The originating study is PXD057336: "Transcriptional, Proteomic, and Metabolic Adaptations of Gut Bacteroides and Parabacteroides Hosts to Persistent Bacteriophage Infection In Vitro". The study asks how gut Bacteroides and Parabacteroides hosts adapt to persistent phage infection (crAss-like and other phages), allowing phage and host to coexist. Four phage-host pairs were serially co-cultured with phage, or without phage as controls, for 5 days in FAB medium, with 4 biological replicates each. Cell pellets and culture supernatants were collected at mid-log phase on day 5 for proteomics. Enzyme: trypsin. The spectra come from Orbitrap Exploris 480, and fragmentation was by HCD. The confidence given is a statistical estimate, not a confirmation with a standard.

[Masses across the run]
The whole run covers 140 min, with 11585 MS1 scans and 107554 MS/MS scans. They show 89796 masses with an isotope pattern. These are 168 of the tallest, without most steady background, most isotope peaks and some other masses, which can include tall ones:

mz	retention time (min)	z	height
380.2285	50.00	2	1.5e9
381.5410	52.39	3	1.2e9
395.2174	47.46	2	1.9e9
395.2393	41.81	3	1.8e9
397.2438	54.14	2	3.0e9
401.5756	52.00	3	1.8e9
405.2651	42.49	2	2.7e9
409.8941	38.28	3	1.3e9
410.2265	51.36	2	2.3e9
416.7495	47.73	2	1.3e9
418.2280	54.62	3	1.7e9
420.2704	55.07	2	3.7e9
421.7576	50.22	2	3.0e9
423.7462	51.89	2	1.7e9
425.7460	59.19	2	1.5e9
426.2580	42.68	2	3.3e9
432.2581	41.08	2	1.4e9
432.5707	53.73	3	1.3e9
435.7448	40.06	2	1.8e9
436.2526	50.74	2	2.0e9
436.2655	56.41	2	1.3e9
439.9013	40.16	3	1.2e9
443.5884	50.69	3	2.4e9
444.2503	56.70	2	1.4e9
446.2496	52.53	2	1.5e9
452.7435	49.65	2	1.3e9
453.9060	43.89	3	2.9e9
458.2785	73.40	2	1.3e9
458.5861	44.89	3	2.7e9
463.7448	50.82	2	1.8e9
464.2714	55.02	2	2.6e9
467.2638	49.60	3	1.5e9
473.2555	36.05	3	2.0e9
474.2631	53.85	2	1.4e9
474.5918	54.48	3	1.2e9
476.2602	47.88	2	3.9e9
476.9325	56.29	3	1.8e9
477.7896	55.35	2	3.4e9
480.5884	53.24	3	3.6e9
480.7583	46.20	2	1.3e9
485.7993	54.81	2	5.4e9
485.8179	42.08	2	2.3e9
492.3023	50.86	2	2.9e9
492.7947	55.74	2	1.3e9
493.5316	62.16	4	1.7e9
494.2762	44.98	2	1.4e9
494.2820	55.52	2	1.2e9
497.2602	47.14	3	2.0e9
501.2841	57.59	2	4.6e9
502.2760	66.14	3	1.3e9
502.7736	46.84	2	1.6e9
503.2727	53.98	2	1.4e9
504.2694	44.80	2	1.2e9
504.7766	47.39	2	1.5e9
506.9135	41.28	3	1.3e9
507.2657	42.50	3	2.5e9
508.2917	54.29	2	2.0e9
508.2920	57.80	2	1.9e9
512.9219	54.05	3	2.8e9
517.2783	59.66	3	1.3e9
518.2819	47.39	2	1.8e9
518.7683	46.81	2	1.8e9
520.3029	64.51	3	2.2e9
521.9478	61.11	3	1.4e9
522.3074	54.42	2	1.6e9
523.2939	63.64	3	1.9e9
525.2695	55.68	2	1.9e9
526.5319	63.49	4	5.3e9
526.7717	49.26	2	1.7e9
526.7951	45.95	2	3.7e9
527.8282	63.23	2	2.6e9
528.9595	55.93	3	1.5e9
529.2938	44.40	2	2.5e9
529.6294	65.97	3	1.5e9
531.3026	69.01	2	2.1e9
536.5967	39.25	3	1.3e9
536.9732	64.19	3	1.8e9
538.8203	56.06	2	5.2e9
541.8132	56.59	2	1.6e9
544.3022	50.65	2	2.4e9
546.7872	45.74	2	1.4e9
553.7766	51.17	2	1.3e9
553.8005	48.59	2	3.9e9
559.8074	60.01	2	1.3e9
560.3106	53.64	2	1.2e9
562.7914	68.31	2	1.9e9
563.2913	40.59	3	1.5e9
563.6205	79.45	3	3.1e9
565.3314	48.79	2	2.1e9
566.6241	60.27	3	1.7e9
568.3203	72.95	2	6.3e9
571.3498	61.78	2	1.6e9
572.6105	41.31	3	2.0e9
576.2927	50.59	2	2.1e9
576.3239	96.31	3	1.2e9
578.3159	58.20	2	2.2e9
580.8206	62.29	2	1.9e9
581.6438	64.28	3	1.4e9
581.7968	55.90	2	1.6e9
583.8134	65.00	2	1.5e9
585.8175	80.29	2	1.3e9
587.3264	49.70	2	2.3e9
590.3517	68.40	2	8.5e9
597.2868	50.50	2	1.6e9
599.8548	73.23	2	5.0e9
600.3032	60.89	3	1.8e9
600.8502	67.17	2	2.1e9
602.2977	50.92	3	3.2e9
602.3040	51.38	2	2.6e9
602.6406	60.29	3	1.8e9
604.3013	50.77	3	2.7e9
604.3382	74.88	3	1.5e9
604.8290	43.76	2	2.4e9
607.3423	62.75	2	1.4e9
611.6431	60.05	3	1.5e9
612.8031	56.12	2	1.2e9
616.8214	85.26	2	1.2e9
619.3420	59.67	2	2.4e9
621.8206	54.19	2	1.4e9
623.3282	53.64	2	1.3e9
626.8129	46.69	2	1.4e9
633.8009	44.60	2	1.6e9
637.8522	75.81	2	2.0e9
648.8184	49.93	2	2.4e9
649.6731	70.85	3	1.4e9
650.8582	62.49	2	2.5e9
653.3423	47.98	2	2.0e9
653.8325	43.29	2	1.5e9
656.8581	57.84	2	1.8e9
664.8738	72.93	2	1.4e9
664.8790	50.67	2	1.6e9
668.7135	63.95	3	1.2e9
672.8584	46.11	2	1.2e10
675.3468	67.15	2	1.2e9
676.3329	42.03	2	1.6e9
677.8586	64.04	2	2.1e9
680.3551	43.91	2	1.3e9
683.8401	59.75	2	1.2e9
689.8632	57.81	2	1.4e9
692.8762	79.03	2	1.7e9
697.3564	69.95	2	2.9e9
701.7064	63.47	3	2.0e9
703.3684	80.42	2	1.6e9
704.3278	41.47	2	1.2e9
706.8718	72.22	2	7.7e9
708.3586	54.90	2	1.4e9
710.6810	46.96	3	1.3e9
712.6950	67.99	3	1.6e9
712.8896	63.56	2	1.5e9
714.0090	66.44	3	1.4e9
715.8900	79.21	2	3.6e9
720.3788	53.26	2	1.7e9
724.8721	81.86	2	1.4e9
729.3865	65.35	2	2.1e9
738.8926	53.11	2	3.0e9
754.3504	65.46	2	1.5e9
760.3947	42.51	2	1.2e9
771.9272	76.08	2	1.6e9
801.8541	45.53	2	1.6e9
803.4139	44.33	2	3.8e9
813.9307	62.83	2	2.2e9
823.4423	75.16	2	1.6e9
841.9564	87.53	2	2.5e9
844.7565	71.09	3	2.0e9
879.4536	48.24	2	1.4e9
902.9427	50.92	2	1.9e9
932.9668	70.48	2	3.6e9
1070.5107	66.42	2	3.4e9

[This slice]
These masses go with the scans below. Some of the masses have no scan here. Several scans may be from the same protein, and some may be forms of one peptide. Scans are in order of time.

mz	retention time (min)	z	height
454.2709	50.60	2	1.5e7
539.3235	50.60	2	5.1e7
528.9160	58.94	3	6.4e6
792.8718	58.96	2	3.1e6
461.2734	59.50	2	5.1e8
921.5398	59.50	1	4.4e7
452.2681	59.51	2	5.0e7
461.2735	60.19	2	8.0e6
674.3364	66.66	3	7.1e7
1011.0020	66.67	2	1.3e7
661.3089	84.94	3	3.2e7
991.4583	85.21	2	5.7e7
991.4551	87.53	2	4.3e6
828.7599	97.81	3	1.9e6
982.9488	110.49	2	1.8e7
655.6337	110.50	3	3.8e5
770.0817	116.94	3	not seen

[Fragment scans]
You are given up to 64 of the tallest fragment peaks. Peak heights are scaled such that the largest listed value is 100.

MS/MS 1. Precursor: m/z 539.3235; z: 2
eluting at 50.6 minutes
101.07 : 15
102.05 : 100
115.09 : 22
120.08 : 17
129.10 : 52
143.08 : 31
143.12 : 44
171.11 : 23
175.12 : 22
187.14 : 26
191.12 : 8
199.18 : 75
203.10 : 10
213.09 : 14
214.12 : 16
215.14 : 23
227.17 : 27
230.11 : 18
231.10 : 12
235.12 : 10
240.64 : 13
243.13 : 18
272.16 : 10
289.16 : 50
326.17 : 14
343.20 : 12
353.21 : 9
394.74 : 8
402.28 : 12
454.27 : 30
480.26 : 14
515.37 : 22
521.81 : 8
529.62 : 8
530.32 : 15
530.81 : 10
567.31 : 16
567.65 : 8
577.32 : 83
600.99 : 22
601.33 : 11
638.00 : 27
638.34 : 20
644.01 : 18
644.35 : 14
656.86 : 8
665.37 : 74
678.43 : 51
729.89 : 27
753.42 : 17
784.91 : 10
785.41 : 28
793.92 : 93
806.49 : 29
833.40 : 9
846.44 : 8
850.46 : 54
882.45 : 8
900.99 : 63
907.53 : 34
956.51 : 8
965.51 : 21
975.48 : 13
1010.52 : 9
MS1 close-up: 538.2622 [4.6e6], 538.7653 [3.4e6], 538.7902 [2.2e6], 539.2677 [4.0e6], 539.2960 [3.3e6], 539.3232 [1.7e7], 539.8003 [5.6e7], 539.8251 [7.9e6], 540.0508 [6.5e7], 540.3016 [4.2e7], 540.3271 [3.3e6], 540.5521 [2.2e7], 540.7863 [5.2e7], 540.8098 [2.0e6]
Match: GLTQYLVKR - firm, 99%
Protein: Pyruvate:ferredoxin (Flavodoxin) oxidoreductase (nifJ, A0AAQ0LLQ6, Bacteroides intestinalis)
Annotated peaks: 101.07 (immonium Q), 143.12 (a2), 171.11 (b2), 175.12 (y1), 272.16 (b3), 402.28 (y3), 454.27 (y7^2+), 515.37 (y4), 530.32 (precursor-18^2+), 530.81 (precursor-17^2+), 678.43 (y5), 806.49 (y6), 907.53 (y7)

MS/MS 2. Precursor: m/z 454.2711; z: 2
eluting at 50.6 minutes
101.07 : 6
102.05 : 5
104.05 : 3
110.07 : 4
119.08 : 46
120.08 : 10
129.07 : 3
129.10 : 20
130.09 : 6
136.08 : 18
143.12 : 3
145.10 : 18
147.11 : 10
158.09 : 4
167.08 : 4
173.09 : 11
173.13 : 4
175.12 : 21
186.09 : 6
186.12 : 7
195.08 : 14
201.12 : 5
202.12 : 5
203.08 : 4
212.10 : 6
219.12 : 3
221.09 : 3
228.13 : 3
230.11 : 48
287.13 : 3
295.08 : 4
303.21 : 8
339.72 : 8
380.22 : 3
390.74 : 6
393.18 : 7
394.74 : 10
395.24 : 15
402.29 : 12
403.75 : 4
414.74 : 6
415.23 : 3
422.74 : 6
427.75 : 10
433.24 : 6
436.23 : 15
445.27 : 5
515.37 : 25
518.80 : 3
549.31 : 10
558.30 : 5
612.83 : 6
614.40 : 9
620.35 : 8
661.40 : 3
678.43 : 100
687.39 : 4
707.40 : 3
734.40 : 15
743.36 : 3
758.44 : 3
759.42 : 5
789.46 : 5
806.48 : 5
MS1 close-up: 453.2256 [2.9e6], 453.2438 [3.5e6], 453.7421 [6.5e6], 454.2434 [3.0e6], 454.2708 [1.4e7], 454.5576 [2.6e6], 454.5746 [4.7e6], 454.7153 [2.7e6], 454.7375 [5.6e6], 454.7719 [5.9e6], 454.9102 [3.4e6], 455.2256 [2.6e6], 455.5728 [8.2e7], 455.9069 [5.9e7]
Against scan 1, this peptide measures about 170.10 Da lighter. The two peak together, so the shorter may have broken off the longer in the ion source. The peaks in common include scan 1's y1, y4, y5 and y6.
Match: TQYLVKR - firm, 99%
Protein: Pyruvate:ferredoxin (Flavodoxin) oxidoreductase (nifJ, A0AAQ0LLQ6, Bacteroides intestinalis)
Annotated peaks: 101.07 (immonium Q), 136.08 (immonium Y), 158.09 (y1-17), 175.12 (y1), 202.12 (a2), 212.10 (b2-18), 230.11 (b2), 303.21 (y2), 339.72 (y5^2+), 393.18 (b3), 395.24 (y6-17^2+), 403.75 (y6^2+), 445.27 (precursor-18^2+), 515.37 (y4), 661.40 (y5-17), 678.43 (y5), 789.46 (y6-17), 806.48 (y6)

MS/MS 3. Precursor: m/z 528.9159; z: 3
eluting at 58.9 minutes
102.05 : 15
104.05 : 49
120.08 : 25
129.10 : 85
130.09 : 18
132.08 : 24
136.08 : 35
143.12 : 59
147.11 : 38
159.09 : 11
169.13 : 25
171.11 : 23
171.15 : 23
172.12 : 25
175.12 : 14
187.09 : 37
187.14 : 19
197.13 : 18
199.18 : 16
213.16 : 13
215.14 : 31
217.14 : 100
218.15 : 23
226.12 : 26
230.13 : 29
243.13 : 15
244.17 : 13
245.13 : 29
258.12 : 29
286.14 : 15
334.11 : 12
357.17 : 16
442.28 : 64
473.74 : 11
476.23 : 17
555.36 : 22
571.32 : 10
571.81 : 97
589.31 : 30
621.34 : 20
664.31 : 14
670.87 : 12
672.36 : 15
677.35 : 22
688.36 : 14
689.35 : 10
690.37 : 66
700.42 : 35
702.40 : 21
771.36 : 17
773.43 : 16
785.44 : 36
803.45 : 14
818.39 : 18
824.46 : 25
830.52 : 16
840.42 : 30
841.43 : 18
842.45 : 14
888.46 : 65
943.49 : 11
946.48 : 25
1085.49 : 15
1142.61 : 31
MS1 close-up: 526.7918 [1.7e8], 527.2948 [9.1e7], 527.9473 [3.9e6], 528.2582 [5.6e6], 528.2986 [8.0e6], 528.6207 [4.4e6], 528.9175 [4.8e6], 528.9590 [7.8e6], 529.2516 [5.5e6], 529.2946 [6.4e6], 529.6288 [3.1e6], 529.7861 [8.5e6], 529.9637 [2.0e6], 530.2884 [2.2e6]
Match: AWIENMYDADKTK - good, 90%
Protein: Pyruvate:ferredoxin (Flavodoxin) oxidoreductase (nifJ, A0AAQ0LLQ6, Bacteroides intestinalis)
Annotated peaks: 102.05 (immonium E), 104.05 (immonium M), 129.10 (y1-18), 130.09 (y1-17), 136.08 (immonium Y), 147.11 (y1), 159.09 (immonium W), 230.13 (a2), 258.12 (b2), 664.31 (y11^2+), 677.35 (y6), 840.42 (y7), 1085.49 (y9)
Apparently also in the isolation window: AVDAM[+15.9949]IPIGR, charge 2, m/z 529.78; its peaks: 171.11 (b2), 175.12 (y1), 286.14 (b3), 357.17 (b4), 442.28 (y4), 555.36 (y5), 702.40 (y6), 773.43 (y7), 888.46 (y8)

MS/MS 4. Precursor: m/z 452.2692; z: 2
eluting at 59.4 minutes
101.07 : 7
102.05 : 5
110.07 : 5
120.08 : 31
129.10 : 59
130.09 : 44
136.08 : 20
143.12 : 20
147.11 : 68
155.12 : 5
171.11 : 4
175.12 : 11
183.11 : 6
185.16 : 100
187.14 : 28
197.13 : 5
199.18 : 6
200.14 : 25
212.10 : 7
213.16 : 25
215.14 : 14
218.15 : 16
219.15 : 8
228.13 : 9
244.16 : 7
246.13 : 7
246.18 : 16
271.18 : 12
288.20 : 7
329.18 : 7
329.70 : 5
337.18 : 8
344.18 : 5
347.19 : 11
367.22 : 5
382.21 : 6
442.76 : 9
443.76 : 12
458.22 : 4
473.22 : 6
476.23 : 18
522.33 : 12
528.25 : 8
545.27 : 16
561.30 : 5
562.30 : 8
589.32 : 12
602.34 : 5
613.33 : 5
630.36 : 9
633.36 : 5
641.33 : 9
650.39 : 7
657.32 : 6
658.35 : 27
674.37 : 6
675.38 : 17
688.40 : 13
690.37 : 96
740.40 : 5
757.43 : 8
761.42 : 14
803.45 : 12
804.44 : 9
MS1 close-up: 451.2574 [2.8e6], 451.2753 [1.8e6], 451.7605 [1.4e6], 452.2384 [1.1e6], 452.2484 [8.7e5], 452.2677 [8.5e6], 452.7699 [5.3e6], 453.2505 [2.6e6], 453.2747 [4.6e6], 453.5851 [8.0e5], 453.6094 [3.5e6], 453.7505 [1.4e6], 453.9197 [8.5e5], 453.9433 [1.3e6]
Match: GLT[-18.0106]QYLVK - good, 90%
Protein: Pyruvate:ferredoxin (Flavodoxin) oxidoreductase (nifJ, A0AAQ0LLQ6, Bacteroides intestinalis)
Annotated peaks: 101.07 (immonium Q), 129.10 (y1-18), 130.09 (y1-17), 136.08 (immonium Y), 143.12 (a2), 147.11 (y1), 171.11 (b2), 246.18 (y2), 367.22 (y6^2+), 382.21 (b4), 443.76 (precursor-17^2+), 522.33 (y4), 528.25 (b5-17), 545.27 (b5), 630.36 (a6), 633.36 (y5-17), 641.33 (b6-17), 650.39 (y5), 658.35 (b6), 740.40 (b7-17), 757.43 (b7)

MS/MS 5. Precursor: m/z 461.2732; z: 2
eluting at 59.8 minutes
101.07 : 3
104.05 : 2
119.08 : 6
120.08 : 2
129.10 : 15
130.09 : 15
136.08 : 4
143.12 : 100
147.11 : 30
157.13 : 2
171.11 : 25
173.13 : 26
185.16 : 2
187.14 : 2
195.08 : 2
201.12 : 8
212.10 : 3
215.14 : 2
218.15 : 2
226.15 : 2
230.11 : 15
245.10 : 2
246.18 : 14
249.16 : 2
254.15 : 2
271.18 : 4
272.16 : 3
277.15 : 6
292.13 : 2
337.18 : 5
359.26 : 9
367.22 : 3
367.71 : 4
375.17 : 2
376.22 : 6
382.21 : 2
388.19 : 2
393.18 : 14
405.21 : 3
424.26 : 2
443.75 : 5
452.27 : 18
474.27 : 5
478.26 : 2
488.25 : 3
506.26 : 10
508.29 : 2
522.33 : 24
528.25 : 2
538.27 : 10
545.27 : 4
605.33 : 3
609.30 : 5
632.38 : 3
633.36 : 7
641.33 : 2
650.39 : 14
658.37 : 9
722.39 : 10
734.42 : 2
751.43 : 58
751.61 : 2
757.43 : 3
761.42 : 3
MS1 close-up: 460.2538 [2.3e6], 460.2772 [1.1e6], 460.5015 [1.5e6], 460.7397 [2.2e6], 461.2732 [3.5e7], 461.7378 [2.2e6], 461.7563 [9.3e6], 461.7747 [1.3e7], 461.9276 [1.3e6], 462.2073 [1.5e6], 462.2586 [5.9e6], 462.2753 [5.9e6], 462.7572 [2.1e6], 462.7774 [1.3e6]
Against scan 4, the neutral mass is about 18.01 Da heavier. The peaks in common include that scan's b2, y1, y2, y4 and y5. Shifted by that mass, divided by the ion's charge: scan 4's y6^2+ to 376.22.
Match: GLTQYLVK - firm, 99%
Protein: Pyruvate:ferredoxin (Flavodoxin) oxidoreductase (nifJ, A0AAQ0LLQ6, Bacteroides intestinalis)
Annotated peaks: 101.07 (immonium Q), 129.10 (y1-18), 130.09 (y1-17), 136.08 (immonium Y), 143.12 (a2), 147.11 (y1), 171.11 (b2), 187.14 (LT-28 internal), 212.10 (TQ-18 internal), 215.14 (LT internal), 230.11 (TQ internal), 246.18 (y2), 249.16 (YL-28 internal), 254.15 (b3-18), 272.16 (b3), 277.15 (YL internal), 292.13 (QY internal), 359.26 (y3), 367.22 (y6-18^2+), 375.17 (TQY-18 internal), 376.22 (y6^2+), 382.21 (b4-18), 393.18 (TQY internal), 405.21 (QYL internal), 452.27 (precursor-18^2+), 506.26 (LTQY internal), 522.33 (y4), 545.27 (b5-18), 633.36 (y5-17), 650.39 (y5), 751.43 (y6), 757.43 (b7-18)

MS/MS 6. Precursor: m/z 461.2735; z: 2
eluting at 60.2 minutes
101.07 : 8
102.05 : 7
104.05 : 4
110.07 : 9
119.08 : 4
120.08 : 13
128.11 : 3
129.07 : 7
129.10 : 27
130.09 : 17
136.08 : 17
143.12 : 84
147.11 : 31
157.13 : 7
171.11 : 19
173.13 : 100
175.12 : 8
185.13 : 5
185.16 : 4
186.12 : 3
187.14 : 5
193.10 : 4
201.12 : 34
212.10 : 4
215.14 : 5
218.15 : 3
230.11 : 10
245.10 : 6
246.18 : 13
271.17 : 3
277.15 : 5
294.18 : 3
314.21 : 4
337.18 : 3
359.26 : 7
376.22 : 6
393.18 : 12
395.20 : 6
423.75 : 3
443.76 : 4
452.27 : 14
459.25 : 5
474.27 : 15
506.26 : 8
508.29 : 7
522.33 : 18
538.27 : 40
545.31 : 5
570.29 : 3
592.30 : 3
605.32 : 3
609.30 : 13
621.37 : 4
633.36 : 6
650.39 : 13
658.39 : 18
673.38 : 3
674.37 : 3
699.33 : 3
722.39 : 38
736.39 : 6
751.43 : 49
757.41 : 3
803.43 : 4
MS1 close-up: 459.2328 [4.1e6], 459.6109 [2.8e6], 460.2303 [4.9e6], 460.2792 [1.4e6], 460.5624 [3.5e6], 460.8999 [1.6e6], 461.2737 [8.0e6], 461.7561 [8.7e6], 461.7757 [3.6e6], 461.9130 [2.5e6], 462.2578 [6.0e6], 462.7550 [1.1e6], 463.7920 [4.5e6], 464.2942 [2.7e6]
The same precursor as scan 5 and at about the same time. Recurring here: that scan's b2, y1, y2, y3, y4, y5, y6 and y6^2+.
Match: GLTQYLVK - firm, 99%
Protein: Pyruvate:ferredoxin (Flavodoxin) oxidoreductase (nifJ, A0AAQ0LLQ6, Bacteroides intestinalis)
Annotated peaks: 101.07 (immonium Q), 129.10 (y1-18), 130.09 (y1-17), 136.08 (immonium Y), 143.12 (a2), 147.11 (y1), 171.11 (b2), 246.18 (y2), 359.26 (y3), 376.22 (y6^2+), 393.18 (TQY internal), 423.75 (y7-18^2+), 452.27 (precursor-18^2+), 506.26 (LTQY internal), 522.33 (y4), 633.36 (y5-17), 650.39 (y5), 751.43 (y6)
Apparently also in the isolation window: TVLAPM[+15.9949]FK, charge 2, m/z 461.76; its peaks: 201.12 (b2), 294.18 (y2), 314.21 (b3), 538.27 (y4), 609.30 (y5), 722.39 (y6)

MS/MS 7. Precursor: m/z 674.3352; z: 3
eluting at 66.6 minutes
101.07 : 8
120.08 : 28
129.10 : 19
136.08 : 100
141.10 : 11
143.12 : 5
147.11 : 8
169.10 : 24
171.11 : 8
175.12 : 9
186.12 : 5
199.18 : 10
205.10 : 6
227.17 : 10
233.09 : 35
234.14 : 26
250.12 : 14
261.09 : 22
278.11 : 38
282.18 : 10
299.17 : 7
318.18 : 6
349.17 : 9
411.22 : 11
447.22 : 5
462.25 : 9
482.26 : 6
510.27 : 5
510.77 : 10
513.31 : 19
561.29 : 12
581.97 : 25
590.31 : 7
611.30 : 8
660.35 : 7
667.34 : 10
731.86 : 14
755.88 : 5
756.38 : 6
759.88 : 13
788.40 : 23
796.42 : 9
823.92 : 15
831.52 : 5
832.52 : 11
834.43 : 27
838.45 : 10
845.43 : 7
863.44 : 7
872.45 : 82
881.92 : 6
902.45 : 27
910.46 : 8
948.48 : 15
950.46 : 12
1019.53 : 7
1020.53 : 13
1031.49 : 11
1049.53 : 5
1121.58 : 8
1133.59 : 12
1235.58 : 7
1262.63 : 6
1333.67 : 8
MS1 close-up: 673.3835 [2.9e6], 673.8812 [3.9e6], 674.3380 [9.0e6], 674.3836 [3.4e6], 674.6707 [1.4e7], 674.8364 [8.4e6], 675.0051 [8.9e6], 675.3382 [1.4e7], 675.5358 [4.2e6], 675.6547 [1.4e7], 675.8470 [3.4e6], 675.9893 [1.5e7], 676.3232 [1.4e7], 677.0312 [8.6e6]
Match: YNPALEAEGKNPFQLDSK - firm, 99%
Protein: Pyruvate:ferredoxin (Flavodoxin) oxidoreductase (nifJ, A0AAQ0LLQ6, Bacteroides intestinalis)
Annotated peaks: 101.07 (immonium Q), 120.08 (immonium F), 129.10 (y1-18), 136.08 (immonium Y), 141.10 (PA-28 internal), 147.11 (y1), 169.10 (PA internal), 186.12 (GK internal), 234.14 (y2), 250.12 (a2), 261.09 (b2-17), 278.11 (b2), 282.18 (PAL internal), 349.17 (y3), 411.22 (PALE internal), 462.25 (y4), 482.26 (PALEA internal), 581.97 (y16^3+), 611.30 (PALEAE internal), 667.34 (y12^2+), 731.86 (y13^2+), 788.40 (y14^2+), 823.92 (y15^2+), 834.43 (y7), 863.44 (y16-18^2+), 872.45 (y16^2+), 948.48 (y8), 1133.59 (y10), 1262.63 (y11), 1333.67 (y12)
Apparently also in the isolation window: IGFEGGQM[+15.9949]PIQR, charge 2, m/z 674.84; its peaks: 171.11 (b2), 175.12 (y1), 318.18 (b3), 447.22 (b4), 513.31 (y4), 660.35 (y5), 845.43 (y7), 902.45 (y8), 1031.49 (y9), 1235.58 (y11)

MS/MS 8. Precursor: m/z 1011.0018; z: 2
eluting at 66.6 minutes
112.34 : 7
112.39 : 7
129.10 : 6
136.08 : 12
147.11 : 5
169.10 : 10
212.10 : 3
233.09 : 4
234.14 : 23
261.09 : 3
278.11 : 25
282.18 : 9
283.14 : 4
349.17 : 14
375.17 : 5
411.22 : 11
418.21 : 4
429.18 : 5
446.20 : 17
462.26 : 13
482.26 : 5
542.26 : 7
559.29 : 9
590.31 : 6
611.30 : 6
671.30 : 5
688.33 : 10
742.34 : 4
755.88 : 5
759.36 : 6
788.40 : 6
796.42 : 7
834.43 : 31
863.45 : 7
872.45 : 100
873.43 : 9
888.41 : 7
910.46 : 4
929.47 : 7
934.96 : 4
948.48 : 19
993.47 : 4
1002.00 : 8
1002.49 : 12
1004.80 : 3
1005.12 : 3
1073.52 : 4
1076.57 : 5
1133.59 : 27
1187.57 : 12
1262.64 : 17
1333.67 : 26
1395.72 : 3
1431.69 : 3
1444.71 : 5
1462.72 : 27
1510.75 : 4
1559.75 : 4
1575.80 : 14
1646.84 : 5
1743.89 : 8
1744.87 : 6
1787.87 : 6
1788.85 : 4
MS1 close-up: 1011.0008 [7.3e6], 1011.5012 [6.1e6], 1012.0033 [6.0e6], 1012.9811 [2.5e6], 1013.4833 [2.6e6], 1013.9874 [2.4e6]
Same neutral mass as scan 7, at another charge and at about the same time. Shared peaks include that scan's y4, y7, y8, y10, y11, y12, y14^2+ and y16^2+.
Match: YNPALEAEGKNPFQLDSK - firm, 99%
Protein: Pyruvate:ferredoxin (Flavodoxin) oxidoreductase (nifJ, A0AAQ0LLQ6, Bacteroides intestinalis)
Annotated peaks: 129.10 (y1-18), 136.08 (immonium Y), 147.11 (y1), 169.10 (PA internal), 212.10 (NP internal), 234.14 (y2), 261.09 (b2-17), 278.11 (b2), 282.18 (PAL internal), 283.14 (NPA internal), 349.17 (y3), 375.17 (b3), 411.22 (PALE internal), 418.21 (a4), 429.18 (b4-17), 446.20 (b4), 462.26 (y4), 482.26 (PALEA internal), 542.26 (b5-17), 559.29 (b5), 590.31 (y5), 611.30 (PALEAE internal), 671.30 (b6-17), 688.33 (b6), 742.34 (b7-17), 759.36 (b7), 788.40 (y14^2+), 834.43 (y7), 863.45 (y16-18^2+), 872.45 (y16^2+), 888.41 (b8), 929.47 (y17^2+), 948.48 (y8), 1002.00 (precursor-18^2+), 1002.49 (precursor-17^2+), 1073.52 (b10), 1076.57 (y9), 1133.59 (y10), 1187.57 (b11), 1262.64 (y11), 1333.67 (y12), 1431.69 (b13), 1444.71 (y13-18), 1462.72 (y13), 1559.75 (b14), 1575.80 (y14), 1646.84 (y15), 1743.89 (y16), 1787.87 (b16)

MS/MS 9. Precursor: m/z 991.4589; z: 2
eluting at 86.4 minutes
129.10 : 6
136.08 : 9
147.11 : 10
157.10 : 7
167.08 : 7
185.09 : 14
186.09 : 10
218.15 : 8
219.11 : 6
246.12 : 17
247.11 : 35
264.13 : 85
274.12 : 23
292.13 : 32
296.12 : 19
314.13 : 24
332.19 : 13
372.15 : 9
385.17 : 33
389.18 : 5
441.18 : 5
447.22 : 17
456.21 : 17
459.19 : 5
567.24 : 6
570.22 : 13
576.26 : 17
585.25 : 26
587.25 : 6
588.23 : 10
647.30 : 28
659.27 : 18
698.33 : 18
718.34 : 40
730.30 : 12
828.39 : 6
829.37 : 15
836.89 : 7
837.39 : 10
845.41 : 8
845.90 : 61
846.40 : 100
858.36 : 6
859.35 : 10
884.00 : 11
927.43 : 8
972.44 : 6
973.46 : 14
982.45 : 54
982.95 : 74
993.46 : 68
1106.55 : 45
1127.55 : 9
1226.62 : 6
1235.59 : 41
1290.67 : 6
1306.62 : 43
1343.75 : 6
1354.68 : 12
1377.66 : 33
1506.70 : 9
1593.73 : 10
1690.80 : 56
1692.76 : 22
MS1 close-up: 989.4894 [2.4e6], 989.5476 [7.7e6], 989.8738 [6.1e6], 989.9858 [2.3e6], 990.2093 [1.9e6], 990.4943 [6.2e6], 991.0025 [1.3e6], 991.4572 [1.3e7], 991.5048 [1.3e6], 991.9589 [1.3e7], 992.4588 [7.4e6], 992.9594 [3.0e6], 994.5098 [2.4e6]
Match: QYPSEAAELFQAAEDNAK - firm, 99%
Protein: Pyruvate:ferredoxin (Flavodoxin) oxidoreductase (nifJ, A0AAQ0LLQ6, Bacteroides intestinalis)
Annotated peaks: 129.10 (y1-18), 136.08 (immonium Y), 147.11 (y1), 157.10 (PS-28 internal), 167.08 (PS-18 internal), 185.09 (PS internal), 186.09 (NA internal), 218.15 (y2), 264.13 (a2), 274.12 (b2-18), 292.13 (b2), 296.12 (PSE-18 internal), 314.13 (PSE internal), 332.19 (y3), 372.15 (b3-17), 385.17 (PSEA internal), 389.18 (b3), 447.22 (y4), 456.21 (PSEAA internal), 459.19 (b4-17), 576.26 (y5), 585.25 (PSEAAE internal), 587.25 (b5-18), 588.23 (b5-17), 647.30 (y6), 659.27 (b6-17), 718.34 (y7), 730.30 (b7-17), 828.39 (y8-18), 829.37 (y8-17), 836.89 (y16-18^2+), 837.39 (y16-17^2+), 845.90 (y16^2+), 846.40 (y8), 858.36 (b8-18), 859.35 (b8-17), 927.43 (y17^2+), 982.45 (precursor-18^2+), 982.95 (precursor-18^2+ iso1), 993.46 (y9), 1106.55 (y10), 1235.59 (y11), 1306.62 (y12), 1377.66 (y13), 1506.70 (y14), 1593.73 (y15), 1690.80 (y16)

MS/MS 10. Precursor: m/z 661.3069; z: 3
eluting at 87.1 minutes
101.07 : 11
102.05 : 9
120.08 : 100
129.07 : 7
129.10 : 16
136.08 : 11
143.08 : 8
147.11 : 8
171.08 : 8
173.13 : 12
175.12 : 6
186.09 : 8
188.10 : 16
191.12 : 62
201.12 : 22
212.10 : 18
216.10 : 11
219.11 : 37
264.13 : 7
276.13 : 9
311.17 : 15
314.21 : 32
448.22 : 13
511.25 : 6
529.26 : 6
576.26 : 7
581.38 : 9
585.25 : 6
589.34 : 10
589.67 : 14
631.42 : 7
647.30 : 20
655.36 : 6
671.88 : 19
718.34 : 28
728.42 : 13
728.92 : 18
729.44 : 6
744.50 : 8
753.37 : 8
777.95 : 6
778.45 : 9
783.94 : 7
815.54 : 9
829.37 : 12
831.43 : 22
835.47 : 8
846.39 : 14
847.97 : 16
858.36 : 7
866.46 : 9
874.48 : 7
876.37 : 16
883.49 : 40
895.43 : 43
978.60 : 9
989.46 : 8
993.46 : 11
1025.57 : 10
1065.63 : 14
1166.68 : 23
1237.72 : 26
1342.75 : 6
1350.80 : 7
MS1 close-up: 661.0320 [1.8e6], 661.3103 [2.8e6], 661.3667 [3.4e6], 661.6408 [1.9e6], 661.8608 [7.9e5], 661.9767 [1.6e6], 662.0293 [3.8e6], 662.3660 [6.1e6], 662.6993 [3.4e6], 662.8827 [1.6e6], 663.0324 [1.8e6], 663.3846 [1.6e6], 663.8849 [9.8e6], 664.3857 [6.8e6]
Same neutral mass as scan 9, at another charge. Shared peaks include that scan's y1, y5, y6, y7, y8 and y9.
Match: QYPSEAAELFQAAEDNAK - good, 90%
Protein: Pyruvate:ferredoxin (Flavodoxin) oxidoreductase (nifJ, A0AAQ0LLQ6, Bacteroides intestinalis)
Annotated peaks: 101.07 (a1), 102.05 (immonium E), 120.08 (immonium F), 129.10 (y1-18), 136.08 (immonium Y), 147.11 (y1), 201.12 (y2-17), 264.13 (a2), 576.26 (y5), 585.25 (PSEAAE internal), 647.30 (y6), 718.34 (y7), 829.37 (y8-17), 846.39 (y8), 858.36 (b8-18), 876.37 (b8), 989.46 (b9), 993.46 (y9)
Apparently also in the isolation window: AFAGADTLATSYALATAIKK, charge 3, m/z 662.03; its peaks: 219.11 (b2), 744.50 (y7), 978.60 (y9), 1065.63 (y10), 1166.68 (y11), 1237.72 (y12), 1350.80 (y13)

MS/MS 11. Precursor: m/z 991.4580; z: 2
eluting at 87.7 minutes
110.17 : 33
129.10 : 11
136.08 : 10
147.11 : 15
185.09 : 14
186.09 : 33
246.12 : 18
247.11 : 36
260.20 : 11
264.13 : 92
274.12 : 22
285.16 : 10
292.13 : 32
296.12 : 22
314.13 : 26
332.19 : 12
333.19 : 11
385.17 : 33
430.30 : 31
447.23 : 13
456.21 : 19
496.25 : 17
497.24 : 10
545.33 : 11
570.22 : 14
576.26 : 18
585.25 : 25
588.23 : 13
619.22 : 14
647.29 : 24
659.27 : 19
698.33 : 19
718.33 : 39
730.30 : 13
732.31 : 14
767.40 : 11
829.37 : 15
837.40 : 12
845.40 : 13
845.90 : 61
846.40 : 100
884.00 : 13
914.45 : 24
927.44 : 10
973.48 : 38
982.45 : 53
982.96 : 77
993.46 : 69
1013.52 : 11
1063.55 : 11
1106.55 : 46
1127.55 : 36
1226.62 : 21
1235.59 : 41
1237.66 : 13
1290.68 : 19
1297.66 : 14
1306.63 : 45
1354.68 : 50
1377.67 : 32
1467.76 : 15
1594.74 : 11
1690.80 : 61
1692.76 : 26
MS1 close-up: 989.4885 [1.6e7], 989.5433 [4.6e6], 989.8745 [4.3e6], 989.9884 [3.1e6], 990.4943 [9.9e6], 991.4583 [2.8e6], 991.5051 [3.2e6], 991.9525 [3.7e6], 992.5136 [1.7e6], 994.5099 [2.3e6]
Same precursor as scan 9. Recurring here: scan 9's y9, y10, y11, y12, y13, y16, y16^2+ and y17^2+.
Match: QYPSEAAELFQAAEDNAK - firm, 99%
Protein: Pyruvate:ferredoxin (Flavodoxin) oxidoreductase (nifJ, A0AAQ0LLQ6, Bacteroides intestinalis)
Annotated peaks: 129.10 (y1-18), 136.08 (immonium Y), 147.11 (y1), 185.09 (PS internal), 264.13 (a2), 274.12 (b2-18), 292.13 (b2), 296.12 (PSE-18 internal), 314.13 (PSE internal), 332.19 (y3), 385.17 (PSEA internal), 447.23 (y4), 456.21 (PSEAA internal), 497.24 (y9^2+), 576.26 (y5), 585.25 (PSEAAE internal), 588.23 (b5-17), 647.29 (y6), 659.27 (b6-17), 718.33 (y7), 730.30 (b7-17), 829.37 (y8-17), 845.90 (y16^2+), 846.40 (y8), 927.44 (y17^2+), 982.45 (precursor-18^2+), 982.96 (precursor-17^2+), 993.46 (y9), 1106.55 (y10), 1235.59 (y11), 1306.63 (y12), 1377.67 (y13), 1690.80 (y16)
Apparently also in the isolation window: GQVTELGAVNVM[+15.9949]TGIYTGR, charge 2, m/z 991.51; its peaks: 186.09 (b2), 285.16 (b3), 333.19 (y3), 496.25 (y4), 767.40 (y7), 1127.55 (y10), 1226.62 (y11), 1297.66 (y12), 1354.68 (y13), 1467.76 (y14)

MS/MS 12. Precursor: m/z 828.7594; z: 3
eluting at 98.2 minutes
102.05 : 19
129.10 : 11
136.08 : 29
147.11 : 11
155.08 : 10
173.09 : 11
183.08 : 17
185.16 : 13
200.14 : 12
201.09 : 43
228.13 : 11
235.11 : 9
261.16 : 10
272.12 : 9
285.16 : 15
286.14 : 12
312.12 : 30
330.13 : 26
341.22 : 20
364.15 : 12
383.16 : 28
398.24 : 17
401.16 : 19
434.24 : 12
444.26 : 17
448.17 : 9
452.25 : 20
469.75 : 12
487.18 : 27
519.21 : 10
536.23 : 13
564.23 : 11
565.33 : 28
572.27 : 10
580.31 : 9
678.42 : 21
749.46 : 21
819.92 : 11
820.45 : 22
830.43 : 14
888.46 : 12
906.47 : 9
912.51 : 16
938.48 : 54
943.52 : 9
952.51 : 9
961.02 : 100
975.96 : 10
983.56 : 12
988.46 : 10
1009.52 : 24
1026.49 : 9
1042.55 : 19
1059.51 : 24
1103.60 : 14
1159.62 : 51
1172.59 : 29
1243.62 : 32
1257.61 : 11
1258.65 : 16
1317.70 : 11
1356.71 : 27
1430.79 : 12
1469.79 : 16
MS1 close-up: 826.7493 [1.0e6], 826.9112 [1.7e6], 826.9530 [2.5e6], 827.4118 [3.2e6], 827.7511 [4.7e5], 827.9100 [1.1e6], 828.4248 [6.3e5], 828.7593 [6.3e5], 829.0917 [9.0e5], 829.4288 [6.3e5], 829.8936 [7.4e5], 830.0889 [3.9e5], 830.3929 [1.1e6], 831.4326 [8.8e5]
Match: EAEAYPGPSLIIAYAPC[+57.0215]INHGLK - firm, 99%
Protein: Pyruvate:ferredoxin (Flavodoxin) oxidoreductase (nifJ, A0AAQ0LLQ6, Bacteroides intestinalis)
Annotated peaks: 102.05 (a1), 129.10 (y1-18), 136.08 (immonium Y), 147.11 (y1), 155.08 (PG internal), 173.09 (a2), 183.08 (b2-18), 201.09 (b2), 235.11 (AY internal), 272.12 (AEA internal), 312.12 (b3-18), 330.13 (b3), 364.15 (EAY internal), 383.16 (b4-18), 401.16 (b4), 452.25 (PGPSL internal), 469.75 (y8^2+), 536.23 (a5), 564.23 (b5), 565.33 (PGPSLI internal), 938.48 (y8), 952.51 (y18-17^2+), 961.02 (y18^2+), 1009.52 (y9), 1042.55 (y19^2+), 1172.59 (y10), 1243.62 (y11), 1356.71 (y12), 1469.79 (y13)
Apparently also in the isolation window: QVIDVDLNAPFIVSK, charge 2, m/z 829.46; its peaks: 228.13 (b2), 341.22 (b3), 1103.60 (y10), 1317.70 (y12), 1430.79 (y13)

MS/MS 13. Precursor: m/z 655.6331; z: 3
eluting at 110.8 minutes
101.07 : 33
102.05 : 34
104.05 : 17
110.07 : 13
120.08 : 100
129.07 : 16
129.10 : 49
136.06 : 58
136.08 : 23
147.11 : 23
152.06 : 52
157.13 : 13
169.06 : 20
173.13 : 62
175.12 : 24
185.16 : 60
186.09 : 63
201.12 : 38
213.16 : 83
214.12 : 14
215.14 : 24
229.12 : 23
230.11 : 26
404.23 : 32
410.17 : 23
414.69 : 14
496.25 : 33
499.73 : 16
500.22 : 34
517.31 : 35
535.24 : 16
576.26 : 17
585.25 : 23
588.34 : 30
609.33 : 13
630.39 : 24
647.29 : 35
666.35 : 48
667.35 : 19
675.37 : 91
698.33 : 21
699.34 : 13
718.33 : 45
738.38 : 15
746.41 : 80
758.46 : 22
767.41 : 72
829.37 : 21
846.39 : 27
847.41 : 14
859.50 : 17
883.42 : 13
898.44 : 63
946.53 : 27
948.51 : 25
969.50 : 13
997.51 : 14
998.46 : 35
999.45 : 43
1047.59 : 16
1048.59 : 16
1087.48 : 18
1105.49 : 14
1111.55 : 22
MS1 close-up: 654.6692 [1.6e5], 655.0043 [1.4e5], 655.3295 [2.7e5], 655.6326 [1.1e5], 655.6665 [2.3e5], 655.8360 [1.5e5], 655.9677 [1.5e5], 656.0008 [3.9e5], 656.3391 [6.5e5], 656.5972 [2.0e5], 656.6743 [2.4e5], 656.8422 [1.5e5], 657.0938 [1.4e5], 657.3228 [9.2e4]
Relative to scan 10, the neutral mass is about 17.02 Da lighter. Recurring here: that scan's y1, y5, y6, y7 and y8.
Match: [-17.0265]-QYPSEAAELFQAAEDNAK - good, 90%
Protein: Pyruvate:ferredoxin (Flavodoxin) oxidoreductase (nifJ, A0AAQ0LLQ6, Bacteroides intestinalis)
Annotated peaks: 101.07 (immonium Q), 102.05 (immonium E), 120.08 (immonium F), 129.10 (y1-18), 136.08 (immonium Y), 147.11 (y1), 201.12 (y2-17), 414.69 (y8-18^2+), 576.26 (y5), 647.29 (y6), 718.33 (y7), 829.37 (y8-17), 846.39 (y8)
Apparently also in the isolation window: GQVTELGAVNVMTGIYTGR, charge 3, m/z 656.01; its peaks: 175.12 (y1), 186.09 (b2), 496.25 (y4), 609.33 (y5), 666.35 (y6), 767.41 (y7), 898.44 (y8), 969.50 (b10), 997.51 (y9), 1111.55 (y10)

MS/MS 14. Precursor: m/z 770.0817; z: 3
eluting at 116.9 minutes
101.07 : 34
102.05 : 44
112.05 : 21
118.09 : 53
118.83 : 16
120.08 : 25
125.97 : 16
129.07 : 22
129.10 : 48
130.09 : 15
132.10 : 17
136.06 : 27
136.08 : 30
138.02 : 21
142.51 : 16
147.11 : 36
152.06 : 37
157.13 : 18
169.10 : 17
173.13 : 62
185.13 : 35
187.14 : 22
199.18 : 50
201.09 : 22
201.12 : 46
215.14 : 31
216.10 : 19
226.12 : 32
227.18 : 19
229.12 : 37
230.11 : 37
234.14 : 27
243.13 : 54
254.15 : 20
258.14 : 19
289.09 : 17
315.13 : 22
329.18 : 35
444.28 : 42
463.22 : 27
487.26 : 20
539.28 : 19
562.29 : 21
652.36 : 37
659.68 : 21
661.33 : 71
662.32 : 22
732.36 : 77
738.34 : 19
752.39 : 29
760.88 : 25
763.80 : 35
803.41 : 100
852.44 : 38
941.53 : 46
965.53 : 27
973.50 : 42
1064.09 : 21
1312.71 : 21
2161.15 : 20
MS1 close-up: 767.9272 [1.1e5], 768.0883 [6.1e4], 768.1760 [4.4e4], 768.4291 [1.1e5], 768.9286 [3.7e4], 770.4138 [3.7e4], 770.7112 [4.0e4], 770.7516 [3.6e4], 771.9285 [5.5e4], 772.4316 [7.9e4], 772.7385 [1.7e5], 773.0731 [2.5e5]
Match: ELAPQIEAIIEQGIAAGC[+57.0215]PISK - firm, 99%
Protein: Pyruvate:ferredoxin (Flavodoxin) oxidoreductase (nifJ, A0AAQ0LLQ6, Bacteroides intestinalis)
Annotated peaks: 101.07 (immonium Q), 102.05 (a1), 129.10 (y1-18), 130.09 (y1-17), 147.11 (y1), 215.14 (a2), 234.14 (y2), 243.13 (b2), 289.09 (AGC[+57.0215] internal), 315.13 (EQG internal), 444.28 (y4), 487.26 (y10^2+), 539.28 (b5), 652.36 (b6), 661.33 (y6), 732.36 (y7), 803.41 (y8), 852.44 (b8), 965.53 (b9), 973.50 (y10), 2161.15 (y21-18)

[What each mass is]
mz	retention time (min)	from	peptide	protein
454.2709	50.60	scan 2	TQYLVKR	nifJ
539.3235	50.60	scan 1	GLTQYLVKR	nifJ
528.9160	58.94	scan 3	AWIENMYDADKTK	nifJ
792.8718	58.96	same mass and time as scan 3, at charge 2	AWIENMYDADKTK	nifJ
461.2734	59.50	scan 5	GLTQYLVK	nifJ
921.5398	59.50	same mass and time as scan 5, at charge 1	GLTQYLVK	nifJ
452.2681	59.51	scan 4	GLT[-18.0106]QYLVK	nifJ
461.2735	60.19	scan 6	GLTQYLVK	nifJ
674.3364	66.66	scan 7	YNPALEAEGKNPFQLDSK	nifJ
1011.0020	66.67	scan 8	YNPALEAEGKNPFQLDSK	nifJ
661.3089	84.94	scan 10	QYPSEAAELFQAAEDNAK	nifJ
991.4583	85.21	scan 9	QYPSEAAELFQAAEDNAK	nifJ
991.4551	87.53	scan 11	QYPSEAAELFQAAEDNAK	nifJ
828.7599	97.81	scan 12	EAEAYPGPSLIIAYAPC[+57.0215]INHGLK	nifJ
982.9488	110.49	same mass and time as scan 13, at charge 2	[-17.0265]-QYPSEAAELFQAAEDNAK	nifJ
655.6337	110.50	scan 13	[-17.0265]-QYPSEAAELFQAAEDNAK	nifJ
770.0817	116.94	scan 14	ELAPQIEAIIEQGIAAGC[+57.0215]PISK	nifJ

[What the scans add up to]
- Scans 1, 2, 3, 4, 5, 6, 7, 8, 9, 10, 11, 12, 13 and 14: 8 peptides of Pyruvate:ferredoxin (Flavodoxin) oxidoreductase (nifJ, A0AAQ0LLQ6, Bacteroides intestinalis). These scans cover residues 917-951, 955-963, 1063-1085, 1109-1126 and 1149-1166 of its 1185 residues.